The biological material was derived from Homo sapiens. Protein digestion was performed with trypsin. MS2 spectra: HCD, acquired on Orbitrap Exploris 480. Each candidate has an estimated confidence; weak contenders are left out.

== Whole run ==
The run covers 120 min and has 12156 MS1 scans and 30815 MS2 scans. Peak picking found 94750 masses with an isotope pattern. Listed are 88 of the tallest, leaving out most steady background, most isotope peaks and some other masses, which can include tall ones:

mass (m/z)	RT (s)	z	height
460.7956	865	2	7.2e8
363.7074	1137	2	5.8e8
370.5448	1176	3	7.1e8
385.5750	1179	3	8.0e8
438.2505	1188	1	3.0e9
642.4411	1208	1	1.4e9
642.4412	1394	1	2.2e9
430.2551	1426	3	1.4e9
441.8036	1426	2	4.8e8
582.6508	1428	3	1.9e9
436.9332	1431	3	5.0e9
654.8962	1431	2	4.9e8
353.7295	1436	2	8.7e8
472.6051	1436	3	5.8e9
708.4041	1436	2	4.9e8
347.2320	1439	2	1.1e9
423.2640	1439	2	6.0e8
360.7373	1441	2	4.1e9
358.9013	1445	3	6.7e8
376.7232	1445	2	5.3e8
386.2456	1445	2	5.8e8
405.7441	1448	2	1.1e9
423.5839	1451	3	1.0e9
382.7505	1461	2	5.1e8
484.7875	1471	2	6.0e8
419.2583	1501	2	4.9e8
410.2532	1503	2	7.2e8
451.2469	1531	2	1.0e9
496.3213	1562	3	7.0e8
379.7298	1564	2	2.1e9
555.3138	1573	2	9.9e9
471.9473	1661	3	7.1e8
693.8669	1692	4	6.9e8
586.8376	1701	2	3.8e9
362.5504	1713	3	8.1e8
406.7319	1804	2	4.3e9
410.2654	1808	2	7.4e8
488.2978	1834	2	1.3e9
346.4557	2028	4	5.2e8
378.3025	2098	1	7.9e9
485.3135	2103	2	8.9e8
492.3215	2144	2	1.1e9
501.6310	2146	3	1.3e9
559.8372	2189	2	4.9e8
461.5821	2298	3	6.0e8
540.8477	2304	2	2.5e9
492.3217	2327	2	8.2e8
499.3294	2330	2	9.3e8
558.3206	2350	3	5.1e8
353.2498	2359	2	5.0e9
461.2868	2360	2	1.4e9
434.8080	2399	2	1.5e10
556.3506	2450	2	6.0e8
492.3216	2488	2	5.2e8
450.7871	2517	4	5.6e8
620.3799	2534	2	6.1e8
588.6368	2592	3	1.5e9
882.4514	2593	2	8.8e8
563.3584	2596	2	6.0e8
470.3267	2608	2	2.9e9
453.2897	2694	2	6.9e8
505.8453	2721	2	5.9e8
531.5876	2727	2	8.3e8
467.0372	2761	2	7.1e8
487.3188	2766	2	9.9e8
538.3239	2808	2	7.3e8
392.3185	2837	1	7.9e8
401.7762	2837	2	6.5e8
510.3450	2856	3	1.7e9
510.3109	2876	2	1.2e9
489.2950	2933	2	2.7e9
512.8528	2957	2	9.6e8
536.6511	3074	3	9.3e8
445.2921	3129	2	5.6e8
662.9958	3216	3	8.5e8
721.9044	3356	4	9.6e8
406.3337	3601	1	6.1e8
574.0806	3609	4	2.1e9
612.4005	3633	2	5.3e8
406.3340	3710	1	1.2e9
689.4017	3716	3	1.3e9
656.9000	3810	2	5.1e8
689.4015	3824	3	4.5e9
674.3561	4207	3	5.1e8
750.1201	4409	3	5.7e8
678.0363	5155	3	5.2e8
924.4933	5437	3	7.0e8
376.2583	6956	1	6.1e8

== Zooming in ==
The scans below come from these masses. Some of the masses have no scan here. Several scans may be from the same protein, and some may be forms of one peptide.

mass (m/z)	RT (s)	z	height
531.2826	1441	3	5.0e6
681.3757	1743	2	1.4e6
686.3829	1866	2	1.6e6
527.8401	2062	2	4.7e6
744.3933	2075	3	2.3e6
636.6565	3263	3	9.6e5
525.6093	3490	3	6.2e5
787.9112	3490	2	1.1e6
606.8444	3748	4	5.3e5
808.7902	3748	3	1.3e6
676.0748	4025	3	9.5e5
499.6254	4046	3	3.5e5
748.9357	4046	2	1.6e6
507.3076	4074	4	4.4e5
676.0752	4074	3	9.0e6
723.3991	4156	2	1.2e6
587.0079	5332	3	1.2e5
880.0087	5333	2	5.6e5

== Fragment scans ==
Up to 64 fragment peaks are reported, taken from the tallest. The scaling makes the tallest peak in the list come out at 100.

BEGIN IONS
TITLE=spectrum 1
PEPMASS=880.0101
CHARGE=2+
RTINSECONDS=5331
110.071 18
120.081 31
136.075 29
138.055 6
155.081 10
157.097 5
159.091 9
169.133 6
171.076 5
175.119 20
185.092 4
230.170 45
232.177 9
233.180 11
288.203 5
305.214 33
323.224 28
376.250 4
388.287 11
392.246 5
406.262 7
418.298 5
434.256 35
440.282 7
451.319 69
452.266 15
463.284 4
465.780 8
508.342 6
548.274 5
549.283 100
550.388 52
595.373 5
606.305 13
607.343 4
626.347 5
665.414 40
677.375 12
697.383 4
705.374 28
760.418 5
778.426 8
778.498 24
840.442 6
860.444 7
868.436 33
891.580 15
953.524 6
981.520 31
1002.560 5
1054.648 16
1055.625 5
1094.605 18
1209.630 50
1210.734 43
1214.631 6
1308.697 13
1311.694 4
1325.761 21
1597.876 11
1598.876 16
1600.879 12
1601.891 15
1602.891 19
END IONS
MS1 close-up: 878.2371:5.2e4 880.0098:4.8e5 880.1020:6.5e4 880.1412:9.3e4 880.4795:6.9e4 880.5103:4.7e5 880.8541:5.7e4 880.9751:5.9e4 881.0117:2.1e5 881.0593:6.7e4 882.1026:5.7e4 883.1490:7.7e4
Peaks accounted for: {"y1+": 451.319, "y2+": 550.388, "y3+": 665.414, "y4+": 778.498, "y5+": 891.580, "y6+": 1054.648, "y8+": 1210.734, "y9+": 1325.761, "b1+": 434.256, "b2+": 549.283, "b3+": 606.305, "b4+": 705.374, "b5+": 868.436, "b6+": 981.520, "b7+": 1094.605, "b8+": 1209.630, "b9+": 1308.697, "a1+": 406.262, "a4+": 677.375, "a5+": 840.442, "a6+": 953.524, "GV internal": 157.097, "Imm-Y": 136.075, "whole tag": 305.214}
Plausible peptides:
1. [+304.2071]-EN[+0.9840]GVYLIDVK[+304.2071] (confidence 0.99)

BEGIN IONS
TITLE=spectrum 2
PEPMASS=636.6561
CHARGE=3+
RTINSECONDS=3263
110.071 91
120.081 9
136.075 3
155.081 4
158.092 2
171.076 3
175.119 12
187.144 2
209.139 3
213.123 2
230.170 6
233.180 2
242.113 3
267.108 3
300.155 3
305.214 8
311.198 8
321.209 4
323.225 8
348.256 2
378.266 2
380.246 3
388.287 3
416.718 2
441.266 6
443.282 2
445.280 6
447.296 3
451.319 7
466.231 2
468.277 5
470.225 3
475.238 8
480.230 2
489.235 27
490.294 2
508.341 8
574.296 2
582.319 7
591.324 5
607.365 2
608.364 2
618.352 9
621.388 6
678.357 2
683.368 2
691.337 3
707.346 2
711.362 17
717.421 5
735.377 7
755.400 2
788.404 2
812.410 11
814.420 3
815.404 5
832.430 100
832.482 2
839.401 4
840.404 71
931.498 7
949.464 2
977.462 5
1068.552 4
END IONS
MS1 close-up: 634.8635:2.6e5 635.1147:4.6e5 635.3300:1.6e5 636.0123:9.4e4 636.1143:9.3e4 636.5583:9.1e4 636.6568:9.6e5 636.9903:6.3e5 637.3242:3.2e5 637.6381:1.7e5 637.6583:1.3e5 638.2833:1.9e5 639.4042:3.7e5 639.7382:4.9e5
Peaks accounted for: {"y1+": 175.119, "y5+": 591.324, "y6+": 678.357, "y7+": 735.377, "y8+": 832.430, "y8++": 416.718, "y9+": 931.498, "y10+": 1068.552, "b1+": 468.277, "b2+": 582.319, "b3+": 711.362, "b4+": 840.404, "b5+": 977.462, "b5++": 489.235, "y1-NH3+": 158.092, "y5-NH3+": 574.296, "y8-H2O+": 814.420, "y8-NH3+": 815.404, "b5-H2O++": 480.230, "a3+": 683.368, "a4+": 812.410, "a5+": 949.464, "PG internal": 155.081, "PGS internal": 242.113, "Q[+0.9840]H internal": 267.108, "Imm-H": 110.071, "Imm-F": 120.081, "Imm-Y": 136.075, "whole tag": 305.214}
Plausible peptides:
1. [+304.2071]-YNEQ[+0.9840]HVPGSPFTAR (confidence 0.99)

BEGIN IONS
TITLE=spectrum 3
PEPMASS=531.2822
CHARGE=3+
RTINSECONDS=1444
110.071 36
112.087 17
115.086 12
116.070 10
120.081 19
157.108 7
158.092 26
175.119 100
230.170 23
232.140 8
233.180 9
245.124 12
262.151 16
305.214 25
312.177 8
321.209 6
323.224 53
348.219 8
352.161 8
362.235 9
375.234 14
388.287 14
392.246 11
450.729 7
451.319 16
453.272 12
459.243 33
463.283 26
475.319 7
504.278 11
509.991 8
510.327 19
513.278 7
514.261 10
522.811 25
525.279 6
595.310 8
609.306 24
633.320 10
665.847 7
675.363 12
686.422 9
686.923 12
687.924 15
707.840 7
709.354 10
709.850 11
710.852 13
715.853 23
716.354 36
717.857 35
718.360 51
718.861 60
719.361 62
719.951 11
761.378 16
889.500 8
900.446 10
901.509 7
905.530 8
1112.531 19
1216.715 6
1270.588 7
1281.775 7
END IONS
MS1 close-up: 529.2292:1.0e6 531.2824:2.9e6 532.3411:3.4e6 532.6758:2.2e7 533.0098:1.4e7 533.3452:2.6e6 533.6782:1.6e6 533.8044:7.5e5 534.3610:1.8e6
Peaks accounted for: {"y1+": 175.119, "y2+": 262.151, "y3+": 375.234, "y4+": 504.278, "y5+": 633.320, "y6+": 761.378, "y7++": 459.243, "b1+": 392.246, "b2+": 463.283, "b4+": 675.363, "b8++": 609.306, "b9++": 665.847, "y1-H2O+": 157.108, "y1-NH3+": 158.092, "y2-NH3+": 245.124, "y7-NH3+": 900.446, "y7-NH3++": 450.729, "y9-NH3+": 1112.531, "prec-H2O+++": 525.279, "Imm-R-NH3": 112.087, "whole tag": 305.214}
Plausible peptides:
1. [+304.2071]-SAPDRQEEISR (confidence 0.99)

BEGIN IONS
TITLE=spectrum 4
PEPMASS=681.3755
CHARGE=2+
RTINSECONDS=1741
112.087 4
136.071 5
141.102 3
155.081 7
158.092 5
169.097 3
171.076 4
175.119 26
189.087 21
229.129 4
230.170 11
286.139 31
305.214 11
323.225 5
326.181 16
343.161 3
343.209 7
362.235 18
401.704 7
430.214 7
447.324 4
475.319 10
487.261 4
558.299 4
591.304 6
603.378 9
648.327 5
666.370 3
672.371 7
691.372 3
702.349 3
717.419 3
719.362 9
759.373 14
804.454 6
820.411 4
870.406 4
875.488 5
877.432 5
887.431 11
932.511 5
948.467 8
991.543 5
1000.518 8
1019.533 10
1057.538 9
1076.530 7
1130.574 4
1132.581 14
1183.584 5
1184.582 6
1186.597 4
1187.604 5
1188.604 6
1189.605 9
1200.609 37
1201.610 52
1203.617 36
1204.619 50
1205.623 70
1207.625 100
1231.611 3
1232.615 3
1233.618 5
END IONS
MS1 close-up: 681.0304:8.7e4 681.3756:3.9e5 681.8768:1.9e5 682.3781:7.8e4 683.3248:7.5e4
Peaks accounted for: {"y1+": 175.119, "y3+": 343.209, "y5+": 487.261, "y6+": 558.299, "y8+": 702.349, "y9+": 759.373, "y10+": 887.431, "y11+": 1000.518, "b1+": 362.235, "b2+": 475.319, "b3+": 603.378, "b5+": 717.419, "b6+": 804.454, "b7+": 875.488, "b8+": 932.511, "b9+": 1019.533, "y1-NH3+": 158.092, "y2-NH3+": 229.129, "y3-NH3+": 326.181, "y10-NH3+": 870.406, "a2+": 447.324, "a9+": 991.543, "prec-H2O++": 672.371, "Imm-R-NH3": 112.087, "whole tag": 305.214}
Plausible peptides:
1. [+304.2071]-GLQGGSAGSPAR (confidence 0.99)

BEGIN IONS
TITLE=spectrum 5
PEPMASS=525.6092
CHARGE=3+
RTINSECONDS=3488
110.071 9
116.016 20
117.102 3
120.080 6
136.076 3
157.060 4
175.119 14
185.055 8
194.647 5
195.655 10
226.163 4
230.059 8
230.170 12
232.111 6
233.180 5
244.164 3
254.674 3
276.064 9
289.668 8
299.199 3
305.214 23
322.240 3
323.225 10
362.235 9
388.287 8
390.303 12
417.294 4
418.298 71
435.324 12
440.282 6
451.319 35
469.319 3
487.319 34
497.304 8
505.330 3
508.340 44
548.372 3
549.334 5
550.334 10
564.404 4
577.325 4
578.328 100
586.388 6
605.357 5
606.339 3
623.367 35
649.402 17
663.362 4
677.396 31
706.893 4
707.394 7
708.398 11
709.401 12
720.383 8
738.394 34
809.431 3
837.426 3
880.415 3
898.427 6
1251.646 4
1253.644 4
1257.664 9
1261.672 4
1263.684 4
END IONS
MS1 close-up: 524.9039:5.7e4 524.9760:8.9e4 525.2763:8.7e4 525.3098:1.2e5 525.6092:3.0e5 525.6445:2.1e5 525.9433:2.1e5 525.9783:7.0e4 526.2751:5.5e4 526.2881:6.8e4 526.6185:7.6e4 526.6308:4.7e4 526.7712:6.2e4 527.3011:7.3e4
Peaks accounted for: {"y1+": 451.319, "y1++": 226.163, "y2+": 508.340, "y2++": 254.674, "y3+": 623.367, "y4+": 738.394, "y5+": 898.427, "b1+": 418.298, "b2+": 578.328, "b3+": 677.396, "b4+": 837.426, "y3-H2O+": 605.357, "y3-NH3+": 606.339, "y4-H2O+": 720.383, "y5-H2O+": 880.415, "a1+": 390.303, "a2+": 550.334, "a3+": 649.402, "a4+": 809.431, "C[+57.0215]D internal": 276.064, "whole tag": 305.214}
Plausible peptides:
1. [+304.2071]-IC[+57.0215]VC[+57.0215]DN[+0.9840]GK[+304.2071] (confidence 0.99)

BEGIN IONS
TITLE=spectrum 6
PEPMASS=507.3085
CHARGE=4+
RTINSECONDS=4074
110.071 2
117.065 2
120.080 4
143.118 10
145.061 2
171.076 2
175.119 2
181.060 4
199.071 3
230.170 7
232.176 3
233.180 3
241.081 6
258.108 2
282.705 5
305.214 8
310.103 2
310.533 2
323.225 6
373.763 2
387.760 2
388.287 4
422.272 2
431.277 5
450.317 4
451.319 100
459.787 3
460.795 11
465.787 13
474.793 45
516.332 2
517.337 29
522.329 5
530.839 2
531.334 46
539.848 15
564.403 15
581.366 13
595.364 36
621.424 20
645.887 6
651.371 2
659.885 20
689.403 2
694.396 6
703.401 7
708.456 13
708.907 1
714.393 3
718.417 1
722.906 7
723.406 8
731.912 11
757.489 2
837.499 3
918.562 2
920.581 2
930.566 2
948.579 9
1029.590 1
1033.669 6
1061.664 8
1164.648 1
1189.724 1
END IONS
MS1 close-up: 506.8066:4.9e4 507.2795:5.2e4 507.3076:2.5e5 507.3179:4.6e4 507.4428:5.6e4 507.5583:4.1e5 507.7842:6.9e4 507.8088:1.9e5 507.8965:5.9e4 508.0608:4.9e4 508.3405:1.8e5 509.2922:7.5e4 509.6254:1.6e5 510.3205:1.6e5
Peaks accounted for: {"y1+": 451.319, "y2+": 564.403, "y2++": 282.705, "y3+": 621.424, "y4+": 708.456, "y5+": 837.499, "b4++": 387.760, "b5++": 431.277, "b6+": 948.579, "b6++": 474.793, "b7+": 1061.664, "b7++": 531.334, "b8+": 1189.724, "b8++": 595.364, "b9++": 659.885, "b10++": 703.401, "b11++": 731.912, "b4-NH3+": 757.489, "b5-H2O++": 422.272, "b6-H2O+": 930.566, "b6-H2O++": 465.787, "b7-H2O++": 522.329, "b9-NH3++": 651.371, "b10-H2O++": 694.396, "b11-H2O++": 722.906, "a6+": 920.581, "a7+": 1033.669, "SG-CO internal": 117.065, "SG internal": 145.061, "QE internal": 258.108, "whole tag": 305.214, "b11-H2O++ isotope": 723.406}
Plausible peptides:
1. [+304.2071]-RLTVSSLQESGLK[+304.2071] (confidence 0.99)

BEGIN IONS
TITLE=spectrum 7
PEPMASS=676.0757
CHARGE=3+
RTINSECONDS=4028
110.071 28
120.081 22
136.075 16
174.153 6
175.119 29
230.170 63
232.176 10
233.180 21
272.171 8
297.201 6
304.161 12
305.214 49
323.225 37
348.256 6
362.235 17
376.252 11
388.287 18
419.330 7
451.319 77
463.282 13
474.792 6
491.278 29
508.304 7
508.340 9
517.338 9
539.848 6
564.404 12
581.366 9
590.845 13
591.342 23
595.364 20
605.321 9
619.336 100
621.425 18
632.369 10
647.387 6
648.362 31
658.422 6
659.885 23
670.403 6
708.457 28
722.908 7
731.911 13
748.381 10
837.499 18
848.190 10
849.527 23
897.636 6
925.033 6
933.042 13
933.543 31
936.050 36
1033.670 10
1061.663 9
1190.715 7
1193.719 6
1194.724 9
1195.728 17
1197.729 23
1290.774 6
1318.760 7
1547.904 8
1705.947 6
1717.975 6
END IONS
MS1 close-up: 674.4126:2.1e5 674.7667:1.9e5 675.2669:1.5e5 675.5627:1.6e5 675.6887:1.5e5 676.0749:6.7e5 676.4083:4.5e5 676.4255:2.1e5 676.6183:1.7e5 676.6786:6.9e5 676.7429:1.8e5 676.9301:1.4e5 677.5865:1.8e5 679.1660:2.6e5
The same neutral mass as scan 6, at another charge. The peaks in common include that scan's b8++, b9++, b11++, y1+, y2+, y3+, y4+ and y5+.
Peaks accounted for: {"y1+": 451.319, "y2+": 564.404, "y3+": 621.425, "y4+": 708.457, "y5+": 837.499, "b6++": 474.792, "b7+": 1061.663, "b8++": 595.364, "b9+": 1318.760, "b9++": 659.885, "b11++": 731.911, "y12-H2O+": 1547.904, "b3-NH3+": 658.422, "b11-H2O++": 722.908, "a7+": 1033.670, "a9+": 1290.774, "prec-NH3+++": 670.403, "whole tag": 305.214}
Plausible peptides:
1. [+304.2071]-RLTVSSLQESGLK[+304.2071] (confidence 0.99)

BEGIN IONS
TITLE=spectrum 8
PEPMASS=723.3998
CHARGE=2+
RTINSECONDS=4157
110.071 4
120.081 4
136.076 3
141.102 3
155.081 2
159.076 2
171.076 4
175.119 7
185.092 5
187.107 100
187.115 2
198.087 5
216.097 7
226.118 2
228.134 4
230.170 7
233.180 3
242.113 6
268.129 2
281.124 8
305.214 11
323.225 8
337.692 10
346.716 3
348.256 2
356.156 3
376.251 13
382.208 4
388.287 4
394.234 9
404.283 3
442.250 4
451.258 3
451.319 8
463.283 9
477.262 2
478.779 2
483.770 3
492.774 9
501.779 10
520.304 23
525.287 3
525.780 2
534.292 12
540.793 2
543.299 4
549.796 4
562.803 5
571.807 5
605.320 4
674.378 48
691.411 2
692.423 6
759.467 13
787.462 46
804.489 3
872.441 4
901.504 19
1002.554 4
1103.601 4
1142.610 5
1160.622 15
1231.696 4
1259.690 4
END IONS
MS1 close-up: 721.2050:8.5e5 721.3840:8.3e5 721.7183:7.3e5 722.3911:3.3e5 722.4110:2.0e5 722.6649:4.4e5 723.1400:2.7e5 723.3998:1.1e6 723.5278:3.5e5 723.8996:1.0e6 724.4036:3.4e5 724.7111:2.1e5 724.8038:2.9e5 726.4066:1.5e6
Peaks accounted for: {"y2+": 187.107, "b1+": 376.251, "b2+": 463.283, "b3+": 520.304, "b5+": 674.378, "b6+": 787.462, "b7+": 901.504, "b8+": 1002.554, "b9+": 1103.601, "b10+": 1160.622, "b11+": 1259.690, "b10-H2O+": 1142.610, "a1+": 348.256, "a6+": 759.467, "a11+": 1231.696, "GP internal": 155.081, "TG internal": 159.076, "NT-H2O internal": 198.087, "NT internal": 216.097, "LN internal": 228.134, "SGP internal": 242.113, "PGLN internal": 382.208, "whole tag": 305.214}
Plausible peptides:
1. [+304.2071]-ASGPGLNTTGVPA (confidence 0.99)

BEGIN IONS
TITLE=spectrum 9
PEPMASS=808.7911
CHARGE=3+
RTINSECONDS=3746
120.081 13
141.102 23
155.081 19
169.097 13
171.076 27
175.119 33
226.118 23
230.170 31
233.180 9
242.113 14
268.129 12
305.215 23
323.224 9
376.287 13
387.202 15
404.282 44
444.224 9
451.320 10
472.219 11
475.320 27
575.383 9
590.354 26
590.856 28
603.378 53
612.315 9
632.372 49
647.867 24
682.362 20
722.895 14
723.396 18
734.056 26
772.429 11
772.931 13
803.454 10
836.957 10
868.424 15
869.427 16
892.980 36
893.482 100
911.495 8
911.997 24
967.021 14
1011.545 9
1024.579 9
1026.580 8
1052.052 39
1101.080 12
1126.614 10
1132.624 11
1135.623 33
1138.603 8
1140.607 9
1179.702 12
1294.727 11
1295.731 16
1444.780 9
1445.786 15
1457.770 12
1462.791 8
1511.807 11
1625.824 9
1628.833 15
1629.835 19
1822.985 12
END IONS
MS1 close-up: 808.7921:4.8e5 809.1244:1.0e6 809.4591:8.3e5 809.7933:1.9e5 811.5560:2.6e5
Peaks accounted for: {"y1+": 175.119, "y6+": 632.372, "y8+": 1179.702, "y8++": 590.354, "y9+": 1294.727, "y9++": 647.867, "y14++": 911.495, "b1+": 404.282, "b2+": 475.320, "b3+": 603.378, "b13-H2O++": 967.021, "a1+": 376.287, "a3+": 575.383, "whole tag": 305.215, "y8++ isotope": 590.856, "y9+ isotope": 1295.731}
Plausible peptides:
1. [+304.2071]-VAQPTITDN[+0.9840]K[+304.2071]DGTVTVR (confidence 0.85)

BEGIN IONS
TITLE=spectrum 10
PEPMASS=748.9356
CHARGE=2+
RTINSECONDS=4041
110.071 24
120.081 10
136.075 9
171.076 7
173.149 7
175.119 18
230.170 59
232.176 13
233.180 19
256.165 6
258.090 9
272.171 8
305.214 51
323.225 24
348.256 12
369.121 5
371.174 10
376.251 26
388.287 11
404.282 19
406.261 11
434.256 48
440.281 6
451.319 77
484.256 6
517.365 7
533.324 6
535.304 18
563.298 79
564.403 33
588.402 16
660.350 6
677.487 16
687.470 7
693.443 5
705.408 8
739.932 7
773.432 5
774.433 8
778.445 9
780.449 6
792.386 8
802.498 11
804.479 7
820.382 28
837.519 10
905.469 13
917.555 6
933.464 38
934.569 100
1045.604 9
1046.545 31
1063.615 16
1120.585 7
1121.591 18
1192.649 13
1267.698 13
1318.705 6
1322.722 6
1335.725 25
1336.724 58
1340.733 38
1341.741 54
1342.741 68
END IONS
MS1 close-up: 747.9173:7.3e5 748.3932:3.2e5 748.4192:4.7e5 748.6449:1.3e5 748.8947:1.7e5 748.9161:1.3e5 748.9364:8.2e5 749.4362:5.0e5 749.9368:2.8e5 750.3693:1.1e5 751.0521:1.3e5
Peaks accounted for: {"y1+": 451.319, "y2+": 564.403, "y3+": 677.487, "y4+": 837.519, "y5+": 934.569, "y6+": 1063.615, "b1+": 434.256, "b2+": 563.298, "b3+": 660.350, "b4+": 820.382, "b5+": 933.464, "b6+": 1046.545, "y6-H2O+": 1045.604, "a1+": 406.261, "a2+": 535.304, "a4+": 792.386, "a5+": 905.469, "prec-H2O++": 739.932, "PC[+57.0215] internal": 258.090, "PC[+57.0215]L internal": 371.174, "PC[+57.0215]LL internal": 484.256, "whole tag": 305.214}
Plausible peptides:
1. [+304.2071]-EEPC[+57.0215]LLK[+304.2071] (confidence 0.99)

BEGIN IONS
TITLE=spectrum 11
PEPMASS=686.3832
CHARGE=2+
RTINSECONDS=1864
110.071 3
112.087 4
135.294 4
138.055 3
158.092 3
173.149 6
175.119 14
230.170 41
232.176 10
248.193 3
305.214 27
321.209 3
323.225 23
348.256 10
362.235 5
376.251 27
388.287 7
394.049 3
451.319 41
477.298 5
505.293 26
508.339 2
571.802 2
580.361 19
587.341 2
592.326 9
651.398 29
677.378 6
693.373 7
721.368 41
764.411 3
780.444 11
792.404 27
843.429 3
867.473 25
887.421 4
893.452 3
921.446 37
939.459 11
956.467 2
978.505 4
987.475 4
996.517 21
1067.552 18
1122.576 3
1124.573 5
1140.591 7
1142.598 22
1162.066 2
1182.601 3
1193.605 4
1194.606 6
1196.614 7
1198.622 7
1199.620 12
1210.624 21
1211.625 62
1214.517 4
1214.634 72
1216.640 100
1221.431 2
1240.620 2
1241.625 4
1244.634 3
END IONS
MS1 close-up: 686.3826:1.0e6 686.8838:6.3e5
Peaks accounted for: {"y1+": 451.319, "y2+": 580.361, "y3+": 651.398, "y4+": 780.444, "y6+": 996.517, "b1+": 376.251, "b2+": 477.298, "b3+": 592.326, "b4+": 721.368, "b5+": 792.404, "b6+": 921.446, "y6-H2O+": 978.505, "a1+": 348.256, "a4+": 693.373, "a5+": 764.411, "a6+": 893.452, "prec-H2O++": 677.378, "whole tag": 305.214}
Plausible peptides:
1. [+304.2071]-ATDEAEK[+304.2071] (confidence 0.30)

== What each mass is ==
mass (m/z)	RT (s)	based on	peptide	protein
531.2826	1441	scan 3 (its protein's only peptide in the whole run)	[+304.2071]-SAPDRQEEISR	AGO4 (or a close relative) (rests on one peptide)
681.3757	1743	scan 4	[+304.2071]-GLQGGSAGSPAR	FLNA
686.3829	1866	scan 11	[+304.2071]-ATDEAEK[+304.2071] (only a guess)	-
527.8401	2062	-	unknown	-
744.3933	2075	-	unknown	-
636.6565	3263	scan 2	[+304.2071]-YNEQ[+0.9840]HVPGSPFTAR	FLNA
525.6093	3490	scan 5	[+304.2071]-IC[+57.0215]VC[+57.0215]DN[+0.9840]GK[+304.2071]	COL1A1
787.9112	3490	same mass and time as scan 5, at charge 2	[+304.2071]-IC[+57.0215]VC[+57.0215]DN[+0.9840]GK[+304.2071]	COL1A1
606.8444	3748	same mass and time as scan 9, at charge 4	[+304.2071]-VAQPTITDN[+0.9840]K[+304.2071]DGTVTVR	FLNA
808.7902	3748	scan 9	[+304.2071]-VAQPTITDN[+0.9840]K[+304.2071]DGTVTVR	FLNA
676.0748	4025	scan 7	[+304.2071]-RLTVSSLQESGLK[+304.2071]	FLNA
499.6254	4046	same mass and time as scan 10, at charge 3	[+304.2071]-EEPC[+57.0215]LLK[+304.2071]	FLNA (or a close relative)
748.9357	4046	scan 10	[+304.2071]-EEPC[+57.0215]LLK[+304.2071]	FLNA (or a close relative)
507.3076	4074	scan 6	[+304.2071]-RLTVSSLQESGLK[+304.2071]	FLNA
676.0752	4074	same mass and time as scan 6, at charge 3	[+304.2071]-RLTVSSLQESGLK[+304.2071]	FLNA
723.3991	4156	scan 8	[+304.2071]-ASGPGLNTTGVPA	FLNA
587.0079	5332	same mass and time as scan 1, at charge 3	[+304.2071]-EN[+0.9840]GVYLIDVK[+304.2071]	FLNA
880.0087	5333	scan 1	[+304.2071]-EN[+0.9840]GVYLIDVK[+304.2071]	FLNA

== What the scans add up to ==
- Scans 1, 2, 4, 6, 7, 8, 9 and 10: 7 peptides of Filamin-A (FLNA, P21333). These scans cover residues 1076-1087, 1550-1562, 1815-1831, 1938-1951, 1994-2000, 2334-2346 and 2396-2405 of its 2647 residues. 1 of the peptides could also come from a close relative.